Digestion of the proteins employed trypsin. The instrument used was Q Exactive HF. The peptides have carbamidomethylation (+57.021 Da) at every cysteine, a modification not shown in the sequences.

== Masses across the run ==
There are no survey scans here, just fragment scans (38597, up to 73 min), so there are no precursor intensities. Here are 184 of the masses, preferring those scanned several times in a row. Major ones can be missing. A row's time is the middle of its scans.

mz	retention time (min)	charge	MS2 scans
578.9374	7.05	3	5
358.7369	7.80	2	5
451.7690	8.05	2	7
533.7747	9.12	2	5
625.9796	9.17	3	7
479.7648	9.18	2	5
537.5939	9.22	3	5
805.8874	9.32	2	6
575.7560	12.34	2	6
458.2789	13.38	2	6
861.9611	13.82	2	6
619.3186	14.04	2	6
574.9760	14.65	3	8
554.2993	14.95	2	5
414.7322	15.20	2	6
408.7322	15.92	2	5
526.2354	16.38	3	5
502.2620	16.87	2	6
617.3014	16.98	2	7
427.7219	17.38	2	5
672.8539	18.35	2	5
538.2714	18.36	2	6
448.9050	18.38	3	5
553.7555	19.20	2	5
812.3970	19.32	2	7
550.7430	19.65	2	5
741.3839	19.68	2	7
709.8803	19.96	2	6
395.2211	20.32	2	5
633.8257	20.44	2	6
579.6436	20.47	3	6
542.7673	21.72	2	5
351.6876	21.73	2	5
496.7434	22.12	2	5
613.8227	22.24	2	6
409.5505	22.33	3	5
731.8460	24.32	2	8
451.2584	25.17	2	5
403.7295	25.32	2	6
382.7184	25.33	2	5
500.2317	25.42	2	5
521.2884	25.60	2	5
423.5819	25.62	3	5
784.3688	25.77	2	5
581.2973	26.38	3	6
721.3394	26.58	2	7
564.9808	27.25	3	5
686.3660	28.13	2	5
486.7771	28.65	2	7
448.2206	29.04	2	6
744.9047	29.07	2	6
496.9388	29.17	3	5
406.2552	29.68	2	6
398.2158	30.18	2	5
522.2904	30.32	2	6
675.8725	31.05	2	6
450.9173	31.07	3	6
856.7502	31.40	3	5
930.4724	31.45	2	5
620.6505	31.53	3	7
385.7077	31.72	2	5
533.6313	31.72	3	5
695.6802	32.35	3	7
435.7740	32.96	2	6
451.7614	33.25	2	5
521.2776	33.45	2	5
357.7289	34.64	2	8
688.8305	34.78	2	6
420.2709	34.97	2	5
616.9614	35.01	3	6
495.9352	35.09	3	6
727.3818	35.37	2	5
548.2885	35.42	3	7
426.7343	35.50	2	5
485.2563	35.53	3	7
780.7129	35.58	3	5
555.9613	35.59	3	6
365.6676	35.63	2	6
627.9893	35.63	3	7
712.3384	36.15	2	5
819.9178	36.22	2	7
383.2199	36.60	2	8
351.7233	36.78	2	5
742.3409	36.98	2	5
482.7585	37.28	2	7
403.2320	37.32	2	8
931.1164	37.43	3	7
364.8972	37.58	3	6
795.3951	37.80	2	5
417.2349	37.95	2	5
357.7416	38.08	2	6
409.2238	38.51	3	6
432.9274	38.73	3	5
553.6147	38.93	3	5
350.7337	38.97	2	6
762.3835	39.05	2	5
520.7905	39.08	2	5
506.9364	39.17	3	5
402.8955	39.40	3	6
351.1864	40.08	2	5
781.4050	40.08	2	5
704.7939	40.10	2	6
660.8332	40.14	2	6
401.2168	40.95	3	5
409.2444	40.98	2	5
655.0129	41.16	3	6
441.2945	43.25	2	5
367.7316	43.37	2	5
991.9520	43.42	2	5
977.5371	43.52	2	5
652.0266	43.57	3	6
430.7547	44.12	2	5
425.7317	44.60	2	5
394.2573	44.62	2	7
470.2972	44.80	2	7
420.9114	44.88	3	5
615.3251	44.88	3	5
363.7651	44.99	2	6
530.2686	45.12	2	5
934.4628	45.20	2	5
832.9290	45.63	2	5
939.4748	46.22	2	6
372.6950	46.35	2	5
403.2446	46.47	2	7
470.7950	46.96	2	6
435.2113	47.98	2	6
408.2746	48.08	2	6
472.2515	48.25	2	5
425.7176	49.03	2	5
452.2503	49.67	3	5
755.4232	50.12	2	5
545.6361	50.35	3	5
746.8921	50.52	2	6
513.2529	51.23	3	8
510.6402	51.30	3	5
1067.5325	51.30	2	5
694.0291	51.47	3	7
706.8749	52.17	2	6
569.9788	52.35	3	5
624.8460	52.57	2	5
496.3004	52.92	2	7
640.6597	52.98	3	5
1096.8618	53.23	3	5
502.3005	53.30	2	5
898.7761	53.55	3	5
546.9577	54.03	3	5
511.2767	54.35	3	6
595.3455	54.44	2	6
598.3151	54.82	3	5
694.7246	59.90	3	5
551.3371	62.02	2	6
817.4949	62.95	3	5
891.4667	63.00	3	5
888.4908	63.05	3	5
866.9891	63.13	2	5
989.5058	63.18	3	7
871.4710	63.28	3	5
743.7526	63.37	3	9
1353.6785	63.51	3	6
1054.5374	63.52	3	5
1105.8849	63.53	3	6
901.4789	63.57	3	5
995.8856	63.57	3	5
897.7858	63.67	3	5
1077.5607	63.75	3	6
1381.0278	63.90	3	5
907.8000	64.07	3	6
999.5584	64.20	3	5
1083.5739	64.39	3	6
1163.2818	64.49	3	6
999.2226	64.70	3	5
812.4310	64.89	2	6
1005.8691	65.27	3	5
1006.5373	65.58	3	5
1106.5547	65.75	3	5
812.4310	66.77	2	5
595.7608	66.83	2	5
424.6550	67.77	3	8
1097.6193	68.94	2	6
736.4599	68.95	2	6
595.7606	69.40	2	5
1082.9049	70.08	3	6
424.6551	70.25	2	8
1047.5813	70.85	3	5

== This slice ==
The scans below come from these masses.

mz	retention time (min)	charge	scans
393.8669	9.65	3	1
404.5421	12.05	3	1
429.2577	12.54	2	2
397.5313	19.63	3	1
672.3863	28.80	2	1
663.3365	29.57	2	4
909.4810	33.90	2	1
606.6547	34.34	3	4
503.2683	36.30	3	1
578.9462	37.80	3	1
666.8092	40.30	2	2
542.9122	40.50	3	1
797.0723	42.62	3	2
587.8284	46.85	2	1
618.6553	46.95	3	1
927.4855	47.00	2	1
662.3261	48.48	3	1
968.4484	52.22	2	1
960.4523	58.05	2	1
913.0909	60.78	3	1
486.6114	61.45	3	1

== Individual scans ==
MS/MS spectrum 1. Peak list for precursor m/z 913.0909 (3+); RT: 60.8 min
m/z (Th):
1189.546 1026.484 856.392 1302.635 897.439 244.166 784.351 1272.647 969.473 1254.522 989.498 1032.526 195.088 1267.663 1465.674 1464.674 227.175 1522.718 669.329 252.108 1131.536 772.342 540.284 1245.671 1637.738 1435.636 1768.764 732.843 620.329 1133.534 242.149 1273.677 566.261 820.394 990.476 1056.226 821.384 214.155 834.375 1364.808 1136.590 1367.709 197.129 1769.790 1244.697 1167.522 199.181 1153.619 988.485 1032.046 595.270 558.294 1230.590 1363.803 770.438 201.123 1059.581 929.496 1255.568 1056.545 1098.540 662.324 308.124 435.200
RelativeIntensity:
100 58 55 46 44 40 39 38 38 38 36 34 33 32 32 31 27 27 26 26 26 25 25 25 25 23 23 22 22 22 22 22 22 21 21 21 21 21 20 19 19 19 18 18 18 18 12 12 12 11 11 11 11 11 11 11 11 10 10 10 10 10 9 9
Labelled peaks: y4 (540.284) | y5 +Q[Deamidated] (669.329) | y6 +D (784.351) | y7 +L (897.439) | y8 +E (1026.484) | y9 +Y (1189.546) | y9²⁺ (595.270) | y10 +L (1302.635) | y11 +Y (1465.674) | y12 +G (1522.718) | y13 +D (1637.738) | y14 +M (1768.764) | b2 +GH (195.088) | b3 +G (252.108) | b9 (856.392) | b10 +I (969.473) | b14 (1435.636)
Peptide call: GHGVFDTAAIMDGYLYELDQ[Deamidated]HLDR
Chance of being right: 0.98

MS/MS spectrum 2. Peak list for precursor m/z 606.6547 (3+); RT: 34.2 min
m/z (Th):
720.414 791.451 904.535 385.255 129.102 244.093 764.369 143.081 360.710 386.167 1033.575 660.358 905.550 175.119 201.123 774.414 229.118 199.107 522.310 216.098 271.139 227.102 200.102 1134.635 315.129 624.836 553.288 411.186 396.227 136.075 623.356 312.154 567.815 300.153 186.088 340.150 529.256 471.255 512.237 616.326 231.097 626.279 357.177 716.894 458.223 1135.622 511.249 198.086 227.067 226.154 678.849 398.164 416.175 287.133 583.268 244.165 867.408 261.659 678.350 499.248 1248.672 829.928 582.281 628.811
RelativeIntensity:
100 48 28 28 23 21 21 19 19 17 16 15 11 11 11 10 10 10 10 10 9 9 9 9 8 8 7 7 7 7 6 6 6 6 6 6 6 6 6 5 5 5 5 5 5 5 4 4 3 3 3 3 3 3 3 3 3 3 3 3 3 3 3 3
Labelled peaks: y1 +R (175.119) | y3 +PI (385.255) | y4 +H (522.310) | y4²⁺ (261.659) | y5 +T (623.356) | y6 +P (720.414) | y6²⁺ (360.710) | y7 +A (791.451) | y7²⁺ (396.227) | y8 +L (904.535) | y9 +E (1033.575) | b3 +SAQ (287.133) | b4 +E (416.175) | b5 +I (529.256) | y7-NH3 (774.414) | b4-H2O (398.164) | b5-H2O (511.249) | b5-NH3 (512.237) | b6-H2O (582.281) | b6-NH3 (583.268) | internal AN (186.088) | internal PT (199.107) | internal AQ (200.102) | internal NAE (315.129) | internal ANAE (386.167)
Peptide call: SAQEIANAELAPTHPIR
Chance of being right: 0.99

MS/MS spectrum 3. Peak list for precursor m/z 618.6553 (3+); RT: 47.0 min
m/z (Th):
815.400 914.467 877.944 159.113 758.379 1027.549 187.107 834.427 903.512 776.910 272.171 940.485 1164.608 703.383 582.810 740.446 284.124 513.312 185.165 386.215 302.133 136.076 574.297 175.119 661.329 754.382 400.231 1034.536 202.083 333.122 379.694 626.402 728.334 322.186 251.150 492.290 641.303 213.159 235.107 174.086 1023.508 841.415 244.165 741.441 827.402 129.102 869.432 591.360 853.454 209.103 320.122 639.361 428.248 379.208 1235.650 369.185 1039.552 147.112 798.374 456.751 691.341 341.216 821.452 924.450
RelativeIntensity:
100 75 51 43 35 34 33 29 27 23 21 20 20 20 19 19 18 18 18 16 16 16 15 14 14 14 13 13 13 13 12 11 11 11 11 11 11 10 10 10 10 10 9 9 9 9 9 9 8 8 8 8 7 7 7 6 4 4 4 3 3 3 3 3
Labelled peaks: y1 +R (175.119) | y3 +PN (386.215) | y5 +ST (574.297) | y6 +S (661.329) | y7 +P (758.379) | y7²⁺ (379.694) | y8 +G (815.400) | y9 +V (914.467) | y10 +L (1027.549) | y11 +H (1164.608) | y11²⁺ (582.810) | y12 +A (1235.650) | y14²⁺ +GL (703.383) | y15²⁺ +F (776.910) | y16²⁺ +D (834.427) | y17²⁺ +S (877.944) | b2 +VS (187.107) | b3 +D (302.133) | b8 (827.402) | b9 +L (940.485) | b10 +V (1039.552) | y3-NH3 (369.185) | y8-NH3 (798.374) | y17-NH3²⁺ (869.432) | b3-H2O (284.124) | a2 (159.113) | internal LV-CO (185.165) | internal AH (209.103) | internal LV (213.159) | internal HL (251.150) | internal DFG (320.122) | internal LAH (322.186) | internal GLAH (379.208)
Peptide call: VSDFGLAHLVGPSSTPNR
Chance of being right: 0.99

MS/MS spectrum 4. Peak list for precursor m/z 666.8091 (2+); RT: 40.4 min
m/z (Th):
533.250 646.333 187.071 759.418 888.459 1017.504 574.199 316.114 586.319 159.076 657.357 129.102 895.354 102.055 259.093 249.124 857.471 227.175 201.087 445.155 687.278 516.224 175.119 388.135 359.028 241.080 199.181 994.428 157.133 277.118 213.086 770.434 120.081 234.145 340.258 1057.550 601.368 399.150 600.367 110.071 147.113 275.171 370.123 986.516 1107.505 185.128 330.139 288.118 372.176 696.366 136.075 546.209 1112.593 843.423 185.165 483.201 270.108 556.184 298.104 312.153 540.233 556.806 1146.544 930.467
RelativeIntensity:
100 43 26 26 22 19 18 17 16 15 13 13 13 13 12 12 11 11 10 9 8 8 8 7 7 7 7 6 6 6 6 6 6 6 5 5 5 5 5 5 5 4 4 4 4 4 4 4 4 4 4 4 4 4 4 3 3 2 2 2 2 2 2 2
Labelled peaks: y1 +R (175.119) | y4 +PTC (533.250) | y5 +I (646.333) | y6 +I (759.418) | y7 +E (888.459) | y8 +E (1017.504) | y9 +E (1146.544) | b2 +DA (187.071) | b3 +E (316.114) | b4 +E (445.155) | b5 +E (574.199) | b6 +I (687.278) | y4-NH3 (516.224) | b3-H2O (298.104) | b5-H2O (556.184) | a2 (159.076) | a3 (288.118) | internal II-CO (199.181) | internal AE (201.087) | internal II (227.175) | internal EE-H2O (241.080) | internal EE (259.093) | internal EEE-H2O (370.123) | internal EEI (372.176) | internal EEE (388.135) | imm E (102.055)
Peptide call: DAEEEIIPTCR
Chance of being right: 0.99

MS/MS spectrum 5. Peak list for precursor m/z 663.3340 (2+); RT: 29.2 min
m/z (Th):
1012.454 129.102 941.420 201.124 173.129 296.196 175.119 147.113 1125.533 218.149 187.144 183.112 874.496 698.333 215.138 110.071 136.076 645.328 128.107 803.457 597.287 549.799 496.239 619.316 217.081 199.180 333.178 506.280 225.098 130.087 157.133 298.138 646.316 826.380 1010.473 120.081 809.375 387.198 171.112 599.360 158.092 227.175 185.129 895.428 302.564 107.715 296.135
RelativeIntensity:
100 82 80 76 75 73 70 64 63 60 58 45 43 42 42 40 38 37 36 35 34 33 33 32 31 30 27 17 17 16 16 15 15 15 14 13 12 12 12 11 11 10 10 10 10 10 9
Labelled peaks: y1 +K (147.113) | y2 +A (218.149) | y3 +D (333.178) | y4 +Y (496.239) | y5 +T (597.287) | y6 +T (698.333) | y8 +DQ (941.420) | y9 +A (1012.454) | y10 +L (1125.533) | b2 +VT (201.124) | y1-H2O (129.102) | y1-NH3 (130.087) | y7-NH3 (809.375) | b2-H2O (183.112) | b3-H2O (296.196) | a2 (173.129) | internal LA-CO (157.133) | internal LA (185.129) | internal TL-CO (187.144) | internal TL (215.138) | imm Y (136.076)
Peptide call: VTLADQTTYDAK
Chance of being right: 0.99

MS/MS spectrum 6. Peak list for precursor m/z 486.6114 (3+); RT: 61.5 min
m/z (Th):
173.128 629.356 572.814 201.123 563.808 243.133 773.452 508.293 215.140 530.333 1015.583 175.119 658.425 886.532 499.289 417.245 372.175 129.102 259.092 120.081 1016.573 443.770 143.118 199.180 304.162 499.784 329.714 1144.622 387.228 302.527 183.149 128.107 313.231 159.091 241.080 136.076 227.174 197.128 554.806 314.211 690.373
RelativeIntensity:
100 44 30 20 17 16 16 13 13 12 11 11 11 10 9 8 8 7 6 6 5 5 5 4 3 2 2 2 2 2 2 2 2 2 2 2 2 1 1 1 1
Labelled peaks: y1 +R (175.119) | y2 +E (304.162) | y3 +L (417.245) | y4 +L (530.333) | y5 +K (658.425) | y5²⁺ (329.714) | y6 +D (773.452) | y6²⁺ (387.228) | y7 +L (886.532) | y7²⁺ (443.770) | y8 +E (1015.583) | y8²⁺ (508.293) | y9 +E (1144.622) | y9²⁺ (572.814) | y10²⁺ +I (629.356) | b2 +SL (201.123) | b3 +I (314.211) | y8-H2O²⁺ (499.289) | y8-NH3²⁺ (499.784) | y9-H2O²⁺ (563.808) | a2 (173.128) | internal LI-CO (199.180) | internal IE-CO (215.140) | internal LI (227.174) | internal EE-H2O (241.080) | internal IE (243.133) | internal EE (259.092) | internal IEE (372.175)
Peptide call: SLIEELDKLLER
Chance of being right: 0.99

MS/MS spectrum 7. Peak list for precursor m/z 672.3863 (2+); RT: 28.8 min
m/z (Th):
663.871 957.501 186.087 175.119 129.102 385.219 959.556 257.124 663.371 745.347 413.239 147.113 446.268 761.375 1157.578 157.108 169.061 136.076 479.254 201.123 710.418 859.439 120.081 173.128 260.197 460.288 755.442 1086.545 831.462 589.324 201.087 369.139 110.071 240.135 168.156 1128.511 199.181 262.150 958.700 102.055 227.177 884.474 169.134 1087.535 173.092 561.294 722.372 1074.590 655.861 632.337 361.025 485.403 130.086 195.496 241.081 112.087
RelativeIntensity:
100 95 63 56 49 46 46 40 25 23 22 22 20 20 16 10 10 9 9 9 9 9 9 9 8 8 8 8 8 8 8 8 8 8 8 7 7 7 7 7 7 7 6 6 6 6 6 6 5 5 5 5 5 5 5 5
Labelled peaks: y1 +R (175.119) | y4 +AIT (460.288) | y5 +E (589.324) | y7 +LE (831.462) | y8 +K (959.556) | y9 +D (1074.590) | b3 +RLD (385.219) | b6 +KLE (755.442) | b7 +E (884.474) | y1-H2O (157.108) | precursor-H2O²⁺ (663.371) | precursor-NH3²⁺ (663.871) | imm E (102.055) | imm R-NH3 (112.087)
Peptide call: RLDKLEEAITR
Chance of being right: 0.99

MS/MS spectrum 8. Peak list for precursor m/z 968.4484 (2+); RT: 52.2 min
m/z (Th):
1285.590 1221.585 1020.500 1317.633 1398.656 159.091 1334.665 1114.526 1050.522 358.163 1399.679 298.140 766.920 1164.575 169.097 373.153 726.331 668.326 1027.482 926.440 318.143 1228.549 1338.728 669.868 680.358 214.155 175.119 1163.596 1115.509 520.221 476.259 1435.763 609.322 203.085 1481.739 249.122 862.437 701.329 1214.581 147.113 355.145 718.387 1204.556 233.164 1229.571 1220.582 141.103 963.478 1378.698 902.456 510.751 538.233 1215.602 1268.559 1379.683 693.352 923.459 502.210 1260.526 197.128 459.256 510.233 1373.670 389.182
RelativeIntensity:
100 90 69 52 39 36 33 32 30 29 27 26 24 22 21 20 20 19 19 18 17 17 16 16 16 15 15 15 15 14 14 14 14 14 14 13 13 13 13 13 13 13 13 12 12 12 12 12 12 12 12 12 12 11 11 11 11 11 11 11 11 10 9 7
Labelled peaks: y1 +R (175.119) | y5 (726.331) | y7 +SI (926.440) | y8 +T (1027.482) | y9 +S (1114.526) | y10 +N (1228.549) | y11 +G (1285.590) | y12 +I (1398.656) | b2 +MA (203.085) | b5 +STF (538.233) | y7-CH4SO (862.437) | y9-CH4SO (1050.522) | y11-CH4SO (1221.585) | y11-NH3 (1268.559) | y12-CH4SO (1334.665) | y13-CH4SO (1481.739) | b4-H2O (373.153) | b5-H2O (520.221)
Peptide call: MASTFIGNSTSIQEM[Oxidation]FR
Chance of being right: 0.99

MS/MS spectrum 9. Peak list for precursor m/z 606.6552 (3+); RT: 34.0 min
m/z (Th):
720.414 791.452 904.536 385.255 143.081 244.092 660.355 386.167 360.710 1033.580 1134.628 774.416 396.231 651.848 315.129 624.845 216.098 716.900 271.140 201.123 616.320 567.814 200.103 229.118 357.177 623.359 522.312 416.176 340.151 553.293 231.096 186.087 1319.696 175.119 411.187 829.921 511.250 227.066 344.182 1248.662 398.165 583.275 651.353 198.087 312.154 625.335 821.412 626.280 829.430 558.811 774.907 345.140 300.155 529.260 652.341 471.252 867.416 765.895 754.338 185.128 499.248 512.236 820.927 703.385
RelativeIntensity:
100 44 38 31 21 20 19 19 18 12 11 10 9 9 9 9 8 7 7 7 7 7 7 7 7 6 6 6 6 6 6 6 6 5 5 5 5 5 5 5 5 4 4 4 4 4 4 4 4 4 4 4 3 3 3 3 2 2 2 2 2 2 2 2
Same precursor as scan 2 and at about the same time. Shared peaks include scan 2's y4, y5, y6, y6²⁺, y7, y7²⁺, y8 and y9.
Labelled peaks: y1 +R (175.119) | y3 +PI (385.255) | y4 +H (522.312) | y5 +T (623.359) | y6 +P (720.414) | y6²⁺ (360.710) | y7 +A (791.452) | y7²⁺ (396.231) | y8 +L (904.536) | y9 +E (1033.580) | b4 (416.176) | b5 +I (529.260) | y6-NH3 (703.385) | b4-H2O (398.165) | b5-H2O (511.250) | b5-NH3 (512.236) | b6-NH3 (583.275) | internal IA (185.128) | internal AN (186.087) | internal AQ (200.103) | internal NAE (315.129) | internal ANAE (386.167)
Peptide call: SAQEIANAELAPTHPIR
Chance of being right: 0.99

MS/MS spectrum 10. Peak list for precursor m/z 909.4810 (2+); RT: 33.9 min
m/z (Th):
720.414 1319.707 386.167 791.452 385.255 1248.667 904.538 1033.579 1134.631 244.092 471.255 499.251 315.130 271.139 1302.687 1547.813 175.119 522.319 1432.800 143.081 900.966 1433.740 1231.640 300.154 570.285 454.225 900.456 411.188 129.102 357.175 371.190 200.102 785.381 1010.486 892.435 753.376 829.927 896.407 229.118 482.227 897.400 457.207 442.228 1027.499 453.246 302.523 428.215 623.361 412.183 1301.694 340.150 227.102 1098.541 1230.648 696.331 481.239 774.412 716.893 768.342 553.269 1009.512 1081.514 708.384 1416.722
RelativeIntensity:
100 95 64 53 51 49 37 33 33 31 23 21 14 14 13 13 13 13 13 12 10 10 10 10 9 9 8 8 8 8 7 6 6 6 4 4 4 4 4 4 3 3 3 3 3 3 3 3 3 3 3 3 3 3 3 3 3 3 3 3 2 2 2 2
Same neutral mass as scan 9, in a different charge state and at about the same time. The peaks in common include scan 9's y1, y3, y4, y5, y6, y7, y8 and y9.
Labelled peaks: y1 +R (175.119) | y3 +PI (385.255) | y4 +H (522.319) | y5 +T (623.361) | y6 +P (720.414) | y7 +A (791.452) | y8 +L (904.538) | y9 +E (1033.579) | b8 (785.381) | b10 +EL (1027.499) | b11 +A (1098.541) | b7-H2O (696.331) | b9-H2O (896.407) | b9-NH3 (897.400) | b10-NH3 (1010.486) | b11-NH3 (1081.514) | precursor-NH3²⁺ (900.966) | internal NAE (315.130) | internal QEI (371.190) | internal ANAE (386.167) | internal EIAN (428.215) | internal AQEI (442.228)
Peptide call: SAQEIANAELAPTHPIR
Chance of being right: 0.99

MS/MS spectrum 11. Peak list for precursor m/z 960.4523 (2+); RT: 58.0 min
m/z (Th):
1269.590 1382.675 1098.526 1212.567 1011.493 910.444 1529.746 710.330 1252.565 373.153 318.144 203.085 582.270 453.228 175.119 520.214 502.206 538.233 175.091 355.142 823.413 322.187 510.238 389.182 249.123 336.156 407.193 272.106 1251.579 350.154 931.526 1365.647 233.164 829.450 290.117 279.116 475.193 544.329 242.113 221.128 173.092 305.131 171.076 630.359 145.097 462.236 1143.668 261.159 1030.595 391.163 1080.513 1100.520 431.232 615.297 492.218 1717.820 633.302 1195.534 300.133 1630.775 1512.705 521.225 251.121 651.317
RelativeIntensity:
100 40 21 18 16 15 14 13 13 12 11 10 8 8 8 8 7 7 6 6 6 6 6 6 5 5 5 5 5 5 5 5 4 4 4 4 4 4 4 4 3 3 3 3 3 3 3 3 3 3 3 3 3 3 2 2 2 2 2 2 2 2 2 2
Against scan 8, the neutral mass is about 15.99 Da lighter. Recurring here: that scan's b2, b5 and y1. Shifted by that mass: that scan's y5 to 710.330, y7 to 910.444, y8 to 1011.493, y9 to 1098.526, y10 to 1212.567.
Labelled peaks: y1 +R (175.119) | y2 +F (322.187) | y3 +M (453.228) | y4 +E (582.270) | y5 +Q (710.330) | y6 +I (823.413) | y7 +S (910.444) | y8 +T (1011.493) | y9 +S (1098.526) | y10 +N (1212.567) | y11 +G (1269.590) | y12 +I (1382.675) | y13 +F (1529.746) | y14 +T (1630.775) | y15 +S (1717.820) | b2 +MA (203.085) | b3 +S (290.117) | b4 +T (391.163) | b5 +F (538.233) | b6 +I (651.317) | y9-H2O (1080.513) | y10-NH3 (1195.534) | y11-H2O (1251.579) | y11-NH3 (1252.565) | y12-NH3 (1365.647) | y13-NH3 (1512.705) | b3-H2O (272.106) | b4-H2O (373.153) | b6-H2O (633.302) | a2 (175.091) | a5 (510.238) | internal TF-CO (221.128) | internal FI-CO (233.164) | internal TF (249.123) | internal MF-CO (251.121) | internal FI (261.159) | internal MF (279.116) | internal STF-H2O (318.144) | internal STF (336.156) | internal ASTF (407.193)
Peptide call: MASTFIGNSTSIQEMFR
Chance of being right: 0.99

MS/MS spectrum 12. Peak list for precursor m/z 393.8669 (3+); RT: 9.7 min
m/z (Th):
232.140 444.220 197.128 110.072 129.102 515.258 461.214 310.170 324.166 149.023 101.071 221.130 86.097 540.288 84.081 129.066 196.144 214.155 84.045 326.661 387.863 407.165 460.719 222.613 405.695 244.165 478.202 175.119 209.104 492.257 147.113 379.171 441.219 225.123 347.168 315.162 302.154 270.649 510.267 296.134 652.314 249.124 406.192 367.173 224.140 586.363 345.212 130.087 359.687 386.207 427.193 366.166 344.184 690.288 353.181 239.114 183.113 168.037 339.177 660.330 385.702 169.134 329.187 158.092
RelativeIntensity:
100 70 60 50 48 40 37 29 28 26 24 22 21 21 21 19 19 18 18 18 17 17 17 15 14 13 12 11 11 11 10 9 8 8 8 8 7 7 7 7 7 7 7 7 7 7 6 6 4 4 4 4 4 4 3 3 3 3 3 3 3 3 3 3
Labelled peaks: y1 +R (175.119) | y2 +G (232.140) | y3 +D (347.168) | y4 +P (444.220) | y4²⁺ (222.613) | y5 +A (515.258) | y6 +H (652.314) | y6²⁺ (326.661) | y1-NH3 (158.092) | y4-NH3 (427.193) | y5-H2O²⁺ (249.124) | b5-H2O (510.267) | b6-H2O²⁺ (324.166) | b7-H2O²⁺ (359.687) | a1 (101.071) | precursor-H2O³⁺ (387.863) | internal HA (209.104) | internal TH (239.114) | imm Q-NH3 (84.045) | imm H (110.072)
Peptide call: QVQATHAPDGR
Chance of being right: 0.99

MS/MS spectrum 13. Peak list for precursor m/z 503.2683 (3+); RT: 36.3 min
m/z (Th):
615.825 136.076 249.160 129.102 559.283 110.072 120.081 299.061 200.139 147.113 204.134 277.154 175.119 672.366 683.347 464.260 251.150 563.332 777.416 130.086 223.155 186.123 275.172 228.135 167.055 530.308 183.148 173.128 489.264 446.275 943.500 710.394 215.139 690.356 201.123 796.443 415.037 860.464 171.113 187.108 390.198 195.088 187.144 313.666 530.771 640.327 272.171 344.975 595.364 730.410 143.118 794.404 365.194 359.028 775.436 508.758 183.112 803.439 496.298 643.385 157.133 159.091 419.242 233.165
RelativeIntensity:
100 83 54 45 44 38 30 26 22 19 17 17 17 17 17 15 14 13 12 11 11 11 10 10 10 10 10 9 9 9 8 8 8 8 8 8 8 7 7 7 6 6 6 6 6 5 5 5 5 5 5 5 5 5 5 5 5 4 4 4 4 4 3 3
Labelled peaks: y1 +R (175.119) | y8²⁺ (530.771) | y9²⁺ +G (559.283) | y10²⁺ +L (615.825) | y11²⁺ +L (672.366) | b2 +YL (277.154) | b6-H2O (643.385) | a2 (249.160) | imm Y (136.076)
Peptide call: YLLGITEEERQR picked at isotope +1
Chance of being right: 0.90

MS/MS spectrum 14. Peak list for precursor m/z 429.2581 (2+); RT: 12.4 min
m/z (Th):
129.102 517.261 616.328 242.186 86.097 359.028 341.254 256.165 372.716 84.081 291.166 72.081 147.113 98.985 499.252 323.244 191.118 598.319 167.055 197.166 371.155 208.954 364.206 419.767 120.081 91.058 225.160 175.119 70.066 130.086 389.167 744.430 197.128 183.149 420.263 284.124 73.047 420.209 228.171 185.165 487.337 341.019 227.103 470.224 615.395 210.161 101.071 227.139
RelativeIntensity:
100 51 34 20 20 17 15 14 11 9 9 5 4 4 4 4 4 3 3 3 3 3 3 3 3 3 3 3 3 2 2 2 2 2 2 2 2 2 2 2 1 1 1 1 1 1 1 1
Labelled peaks: y1 +K (147.113) | y3 +GS (291.166) | y4 +E (420.209) | y5 +P (517.261) | y6 +V (616.328) | y7 +K (744.430) | y7²⁺ (372.716) | b2 +LK (242.186) | b3 +V (341.254) | y1-H2O (129.102) | y1-NH3 (130.086) | y5-H2O (499.252) | y6-H2O (598.319) | y7-NH3²⁺ (364.206) | b2-NH3 (225.160) | b3-H2O (323.244) | internal VP (197.128) | internal PE (227.103) | internal KV (228.171) | internal PEG (284.124) | internal PEGS (371.155) | imm P (70.066) | imm V (72.081) | imm K-NH3 (84.081) | imm L/I (86.097)
Peptide call: LKVPEGSK
Chance of being right: 0.99

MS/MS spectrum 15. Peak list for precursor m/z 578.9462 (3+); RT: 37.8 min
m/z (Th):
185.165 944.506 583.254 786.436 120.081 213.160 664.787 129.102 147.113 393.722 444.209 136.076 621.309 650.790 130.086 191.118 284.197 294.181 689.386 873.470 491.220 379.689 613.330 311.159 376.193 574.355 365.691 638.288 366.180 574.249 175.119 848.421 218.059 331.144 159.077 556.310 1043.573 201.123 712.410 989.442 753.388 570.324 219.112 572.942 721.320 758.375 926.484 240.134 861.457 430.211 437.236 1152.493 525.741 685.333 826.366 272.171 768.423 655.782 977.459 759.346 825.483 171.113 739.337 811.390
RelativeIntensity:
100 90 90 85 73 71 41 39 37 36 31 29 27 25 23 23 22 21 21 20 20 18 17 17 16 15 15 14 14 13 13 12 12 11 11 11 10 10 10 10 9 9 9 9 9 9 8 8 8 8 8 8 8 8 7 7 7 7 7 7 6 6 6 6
Labelled peaks: y1 +K (147.113) | y2 +F (294.181) | y4 +YL (570.324) | y6 +YD (848.421) | y7 +E (977.459) | y12²⁺ (811.390) | b5 (621.309) | b5²⁺ (311.159) | b6 +H (758.375) | b6²⁺ (379.689) | b7²⁺ +E (444.209) | b8²⁺ +Y (525.741) | b9²⁺ +D (583.254) | b10²⁺ +Y (664.787) | b11²⁺ +L (721.320) | y1-H2O (129.102) | y1-NH3 (130.086) | b9-H2O²⁺ (574.249) | b10-H2O²⁺ (655.782) | precursor-H2O³⁺ (572.942) | imm F (120.081) | imm Y (136.076)
Peptide call: [Acetyl]-AHRVDHEYDYLFK
Chance of being right: 0.99

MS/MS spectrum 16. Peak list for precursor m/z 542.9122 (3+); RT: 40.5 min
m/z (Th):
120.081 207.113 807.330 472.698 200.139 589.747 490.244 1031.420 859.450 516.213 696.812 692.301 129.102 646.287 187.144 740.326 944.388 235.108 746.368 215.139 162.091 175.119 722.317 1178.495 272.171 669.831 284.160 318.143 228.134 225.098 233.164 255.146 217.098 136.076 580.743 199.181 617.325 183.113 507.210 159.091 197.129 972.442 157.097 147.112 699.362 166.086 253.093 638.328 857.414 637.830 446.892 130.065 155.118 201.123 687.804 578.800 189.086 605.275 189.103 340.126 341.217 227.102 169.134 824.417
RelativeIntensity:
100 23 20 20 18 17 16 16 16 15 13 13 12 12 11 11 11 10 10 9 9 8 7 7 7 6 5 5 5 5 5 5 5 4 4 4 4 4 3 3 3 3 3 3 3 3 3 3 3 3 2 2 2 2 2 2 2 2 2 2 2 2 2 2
Labelled peaks: y1 +R (175.119) | y2 +P (272.171) | y4 +SM (490.244) | y5 +D (605.275) | y6 +S (692.301) | y7 +D (807.330) | y8 +H (944.388) | y8²⁺ (472.698) | y9 +S (1031.420) | y9²⁺ (516.213) | y10 +F (1178.495) | y10²⁺ (589.747) | y11²⁺ +L (646.287) | y12²⁺ +T (696.812) | y13²⁺ +S (740.326) | b2 +FS (235.108) | y2-NH3 (255.146) | y9-H2O²⁺ (507.210) | y10-H2O²⁺ (580.743) | y12-H2O²⁺ (687.804) | b2-H2O (217.098) | b3-H2O (318.143) | a2 (207.113) | internal TL-CO (187.144) | internal ST (189.086) | internal TL-H2O (197.129) | internal TL (215.139) | internal SH (225.098) | internal HD (253.093) | internal SHD (340.126) | imm F (120.081)
Peptide call: FSTLFSHDSDSMPR
Chance of being right: 0.99

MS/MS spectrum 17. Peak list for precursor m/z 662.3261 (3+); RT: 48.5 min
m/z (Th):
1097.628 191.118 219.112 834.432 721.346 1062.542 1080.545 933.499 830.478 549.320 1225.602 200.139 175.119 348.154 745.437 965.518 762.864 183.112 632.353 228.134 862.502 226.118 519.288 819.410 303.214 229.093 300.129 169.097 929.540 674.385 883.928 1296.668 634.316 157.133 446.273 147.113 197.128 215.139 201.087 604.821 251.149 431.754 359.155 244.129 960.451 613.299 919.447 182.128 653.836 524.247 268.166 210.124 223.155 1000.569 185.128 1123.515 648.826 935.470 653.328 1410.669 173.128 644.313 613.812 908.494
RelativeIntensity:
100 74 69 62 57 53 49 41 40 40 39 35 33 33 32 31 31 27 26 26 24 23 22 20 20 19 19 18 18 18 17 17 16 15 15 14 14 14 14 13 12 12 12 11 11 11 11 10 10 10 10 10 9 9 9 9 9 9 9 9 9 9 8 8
Labelled peaks: y1 +R (175.119) | y2 +K (303.214) | y4 +SE (519.288) | y5 +D (634.316) | y6 +S (721.346) | y7 +L (834.432) | y8 +V (933.499) | y9 +E (1062.542) | y10 +Y (1225.602) | y10²⁺ (613.299) | y11²⁺ +A (648.826) | y12 +N (1410.669) | y13²⁺ +N (762.864) | y14²⁺ +I (819.410) | y15²⁺ +E (883.928) | y16²⁺ +A (919.447) | b2 +FA (219.112) | b3 +E (348.154) | a2 (191.118) | internal IN-CO (200.139) | internal AE (201.087) | internal IN (228.134) | internal NN (229.093) | internal NNA (300.129)
Peptide call: FAEINNAYEVLSDSEKR
Chance of being right: 0.99

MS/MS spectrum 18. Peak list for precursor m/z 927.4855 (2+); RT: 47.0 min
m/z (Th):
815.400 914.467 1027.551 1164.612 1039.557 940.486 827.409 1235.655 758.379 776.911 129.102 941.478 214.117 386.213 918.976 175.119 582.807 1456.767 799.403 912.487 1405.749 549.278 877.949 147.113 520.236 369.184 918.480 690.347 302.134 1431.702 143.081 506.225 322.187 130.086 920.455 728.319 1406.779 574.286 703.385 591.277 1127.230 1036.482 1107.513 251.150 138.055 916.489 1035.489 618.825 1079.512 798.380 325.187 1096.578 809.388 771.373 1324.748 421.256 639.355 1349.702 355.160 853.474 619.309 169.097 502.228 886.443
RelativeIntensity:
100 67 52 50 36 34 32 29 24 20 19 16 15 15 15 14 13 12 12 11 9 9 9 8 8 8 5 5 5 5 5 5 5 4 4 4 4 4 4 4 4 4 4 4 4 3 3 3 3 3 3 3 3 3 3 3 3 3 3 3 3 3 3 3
The same neutral mass as scan 3, in a different charge state and at about the same time. The peaks in common include that scan's y9, y10, y11, y11²⁺, y12, y14²⁺, y15²⁺ and y17²⁺.
Labelled peaks: y1 +R (175.119) | y3 +PN (386.213) | y5 +ST (574.286) | y7 +PS (758.379) | y8 +G (815.400) | y9 +V (914.467) | y10 +L (1027.551) | y11 +H (1164.612) | y11²⁺ (582.807) | y12 +A (1235.655) | y14 +GL (1405.749) | y14²⁺ (703.385) | y15²⁺ +F (776.911) | y17²⁺ +SD (877.949) | b3 +VSD (302.134) | b5 +FG (506.225) | b6 +L (619.309) | b7 +A (690.347) | b8 +H (827.409) | b9 +L (940.486) | b10 +V (1039.557) | b11 +G (1096.578) | y3-NH3 (369.184) | y8-NH3 (798.380) | b2-H2O (169.097) | b8-H2O (809.388) | b14-H2O (1349.702) | a9 (912.487) | precursor-H2O²⁺ (918.480) | precursor-NH3²⁺ (918.976) | internal HL (251.150) | internal LAH (322.187) | internal AHLV (421.256)
Peptide call: VSDFGLAHLVGPSSTPNR
Chance of being right: 0.90

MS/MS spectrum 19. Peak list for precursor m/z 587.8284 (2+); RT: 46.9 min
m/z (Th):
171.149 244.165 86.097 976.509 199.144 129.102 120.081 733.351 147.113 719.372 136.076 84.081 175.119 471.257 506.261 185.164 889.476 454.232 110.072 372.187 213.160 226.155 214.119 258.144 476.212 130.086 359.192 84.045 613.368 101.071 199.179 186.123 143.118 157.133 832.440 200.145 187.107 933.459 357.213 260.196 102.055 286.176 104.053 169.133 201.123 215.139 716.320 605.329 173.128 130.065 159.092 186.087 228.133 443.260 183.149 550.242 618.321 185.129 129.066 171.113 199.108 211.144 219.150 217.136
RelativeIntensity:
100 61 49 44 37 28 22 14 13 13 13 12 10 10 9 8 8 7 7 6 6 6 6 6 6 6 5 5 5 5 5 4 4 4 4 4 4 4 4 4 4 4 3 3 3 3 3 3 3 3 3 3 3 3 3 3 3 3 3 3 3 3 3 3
Labelled peaks: y1 +K (147.113) | y2 +P (244.165) | y3 +D (359.192) | y4 +F (506.261) | y5 +V (605.329) | y6 +N (719.372) | y8 +GI (889.476) | y9 +S (976.509) | b2 +VV (199.144) | b3 +S (286.176) | y1-H2O (129.102) | y1-NH3 (130.086) | y2-H2O (226.155) | a2 (171.149) | internal GI-CO (143.118) | internal GI (171.113) | internal NV-CO (186.123) | internal VS (187.107) | internal NV (214.119) | internal IN (228.133) | internal SGI (258.144) | internal VSGI (357.213) | internal SGIN (372.187) | internal NVFD (476.212) | imm K-NH3 (84.081) | imm L/I (86.097) | imm F (120.081) | b2+i (200.145)
Peptide call: VVSGINVFDPK
Chance of being right: 0.99

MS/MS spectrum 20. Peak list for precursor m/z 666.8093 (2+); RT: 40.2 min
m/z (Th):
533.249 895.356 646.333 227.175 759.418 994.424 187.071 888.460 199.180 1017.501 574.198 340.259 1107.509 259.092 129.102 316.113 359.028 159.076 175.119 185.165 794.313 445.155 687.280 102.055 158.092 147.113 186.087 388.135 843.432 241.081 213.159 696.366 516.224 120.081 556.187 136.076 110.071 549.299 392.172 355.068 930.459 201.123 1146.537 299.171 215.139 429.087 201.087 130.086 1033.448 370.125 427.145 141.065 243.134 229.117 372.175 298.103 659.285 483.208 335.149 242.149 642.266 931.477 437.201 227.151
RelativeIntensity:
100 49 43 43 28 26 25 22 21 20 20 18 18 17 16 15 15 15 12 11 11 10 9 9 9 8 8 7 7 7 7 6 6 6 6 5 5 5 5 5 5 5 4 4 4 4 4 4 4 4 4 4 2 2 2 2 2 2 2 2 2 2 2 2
The same precursor as scan 4 and at about the same time. Shared peaks include scan 4's b6, y1, y4, y5, y6, y7, y8 and y9.
Labelled peaks: y1 +R (175.119) | y2 +C (335.149) | y4 +PT (533.249) | y5 +I (646.333) | y6 +I (759.418) | y7 +E (888.460) | y8 +E (1017.501) | y9 +E (1146.537) | b2 +DA (187.071) | b3 +E (316.113) | b4 +E (445.155) | b5 +E (574.198) | b6 +I (687.280) | y1-NH3 (158.092) | y4-NH3 (516.224) | b3-H2O (298.103) | b4-H2O (427.145) | b5-H2O (556.187) | a2 (159.076) | a6 (659.285) | internal II-CO (199.180) | internal AE (201.087) | internal EI-CO (215.139) | internal II (227.175) | internal EE-H2O (241.081) | internal EI (243.134) | internal EE (259.092) | internal EEE-H2O (370.125) | internal EEI (372.175) | internal EEE (388.135) | imm E (102.055)
Peptide call: DAEEEIIPTCR
Chance of being right: 0.99

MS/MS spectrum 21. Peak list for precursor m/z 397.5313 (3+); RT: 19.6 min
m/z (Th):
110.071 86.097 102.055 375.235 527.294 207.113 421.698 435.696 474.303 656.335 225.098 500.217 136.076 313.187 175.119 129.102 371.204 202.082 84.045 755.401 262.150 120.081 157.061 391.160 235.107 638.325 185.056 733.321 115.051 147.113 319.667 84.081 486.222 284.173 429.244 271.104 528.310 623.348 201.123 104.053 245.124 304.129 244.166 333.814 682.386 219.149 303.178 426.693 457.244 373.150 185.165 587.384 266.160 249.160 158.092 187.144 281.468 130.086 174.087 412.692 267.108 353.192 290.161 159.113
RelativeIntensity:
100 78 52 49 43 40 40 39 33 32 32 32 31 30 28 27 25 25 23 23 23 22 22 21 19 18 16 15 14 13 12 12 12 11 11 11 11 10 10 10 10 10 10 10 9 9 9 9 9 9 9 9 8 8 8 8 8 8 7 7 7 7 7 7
Labelled peaks: y1 +K (147.113) | y2 +H (284.173) | y3 +S (371.204) | y5 +GV (527.294) | y6 +E (656.335) | y7 +V (755.401) | b2 +SN (202.082) | y1-H2O (129.102) | y1-NH3 (130.086) | y2-H2O (266.160) | y3-H2O (353.192) | y6-H2O (638.325) | y6-H2O²⁺ (319.667) | b2-NH3 (185.056) | b3-H2O (271.104) | a2 (174.087) | imm E-H2O (84.045) | imm K-NH3 (84.081) | imm E (102.055) | imm H (110.071) | imm F (120.081)
Peptide call: SNSFVEGVSHK
Chance of being right: 0.99

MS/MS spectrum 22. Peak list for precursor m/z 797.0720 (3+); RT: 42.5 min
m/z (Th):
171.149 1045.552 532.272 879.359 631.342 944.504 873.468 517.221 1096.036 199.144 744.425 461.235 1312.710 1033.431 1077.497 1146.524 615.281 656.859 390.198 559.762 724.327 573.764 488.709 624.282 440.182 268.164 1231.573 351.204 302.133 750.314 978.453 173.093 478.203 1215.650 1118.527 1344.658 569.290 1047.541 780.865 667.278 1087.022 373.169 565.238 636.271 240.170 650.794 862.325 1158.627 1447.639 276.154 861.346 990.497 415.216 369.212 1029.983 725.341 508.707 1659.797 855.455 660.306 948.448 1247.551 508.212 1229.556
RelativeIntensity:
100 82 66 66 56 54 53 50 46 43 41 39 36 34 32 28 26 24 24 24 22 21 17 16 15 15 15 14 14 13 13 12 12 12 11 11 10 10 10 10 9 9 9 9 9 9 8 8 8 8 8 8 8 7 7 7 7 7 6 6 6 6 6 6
Labelled peaks: y2 +EK (276.154) | y3 +N (390.198) | y4 +A (461.235) | y5 +A (532.272) | y6 +V (631.342) | y7 +L (744.425) | y8 +E (873.468) | y9 +A (944.504) | y10 +T (1045.552) | y11 +I (1158.627) | y12 +G (1215.650) | y13 +P (1312.710) | y13²⁺ (656.859) | y22²⁺ (1096.036) | b2 +VV (199.144) | b10 (948.448) | b11 +E (1077.497) | b13 +PG (1231.573) | b14 +I (1344.658) | y3-NH3 (373.169) | y8-H2O (855.455) | y22-H2O²⁺ (1087.022) | a2 (171.149) | internal TA (173.093) | internal PGI (268.164) | internal TAE (302.133) | internal PGIT (369.212) | internal ITAE (415.216) | internal PDAGH (478.203) | internal PDAGHS (565.238) | internal PGITAE (569.290)
Peptide call: VVPDAGHSANEPGITAELVAANEK
Chance of being right: 0.99

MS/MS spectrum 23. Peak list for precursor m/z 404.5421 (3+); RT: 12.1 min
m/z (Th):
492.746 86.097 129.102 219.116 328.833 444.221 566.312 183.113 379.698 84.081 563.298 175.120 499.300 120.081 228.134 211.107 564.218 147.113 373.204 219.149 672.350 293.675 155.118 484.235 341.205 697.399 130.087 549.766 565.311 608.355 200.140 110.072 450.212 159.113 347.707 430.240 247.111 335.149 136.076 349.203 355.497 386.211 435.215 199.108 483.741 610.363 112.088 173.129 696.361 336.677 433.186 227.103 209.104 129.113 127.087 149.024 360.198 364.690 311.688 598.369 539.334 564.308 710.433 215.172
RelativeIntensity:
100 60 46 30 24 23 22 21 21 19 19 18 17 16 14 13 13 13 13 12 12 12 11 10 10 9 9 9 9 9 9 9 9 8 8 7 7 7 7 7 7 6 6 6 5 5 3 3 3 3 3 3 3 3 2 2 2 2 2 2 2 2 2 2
Labelled peaks: y1 +R (175.120) | y4 +PSA (430.240) | y5²⁺ +R (293.675) | y7²⁺ +GD (379.698) | y8²⁺ +E (444.221) | y9²⁺ +P (492.746) | y9³⁺ (328.833) | y10²⁺ +N (549.766) | b2 +LN (228.134) | b9²⁺ (483.741) | y8-H2O²⁺ (435.215) | y9-NH3²⁺ (484.235) | b2-NH3 (211.107) | a2 (200.140) | imm L/I (86.097) | imm R-NH3 (112.088) | imm R (129.113)
Peptide call: LNPEGDRPSAR
Chance of being right: 0.99

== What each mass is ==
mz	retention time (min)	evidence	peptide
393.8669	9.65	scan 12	QVQATHAPDGR
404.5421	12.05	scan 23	LNPEGDRPSAR
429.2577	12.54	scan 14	LKVPEGSK
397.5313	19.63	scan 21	SNSFVEGVSHK
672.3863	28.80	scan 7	RLDKLEEAITR
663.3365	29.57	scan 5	VTLADQTTYDAK
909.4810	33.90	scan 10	SAQEIANAELAPTHPIR
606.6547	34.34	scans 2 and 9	SAQEIANAELAPTHPIR
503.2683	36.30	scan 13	YLLGITEEERQR picked at isotope +1
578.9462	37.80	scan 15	[Acetyl]-AHRVDHEYDYLFK
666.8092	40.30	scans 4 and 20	DAEEEIIPTCR
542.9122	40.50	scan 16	FSTLFSHDSDSMPR
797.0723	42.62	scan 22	VVPDAGHSANEPGITAELVAANEK
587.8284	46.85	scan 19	VVSGINVFDPK
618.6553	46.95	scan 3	VSDFGLAHLVGPSSTPNR
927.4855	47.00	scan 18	VSDFGLAHLVGPSSTPNR
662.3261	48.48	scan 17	FAEINNAYEVLSDSEKR
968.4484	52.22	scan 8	MASTFIGNSTSIQEM[Oxidation]FR
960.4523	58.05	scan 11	MASTFIGNSTSIQEMFR
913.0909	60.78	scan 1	GHGVFDTAAIMDGYLYELDQ[Deamidated]HLDR
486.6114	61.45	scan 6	SLIEELDKLLER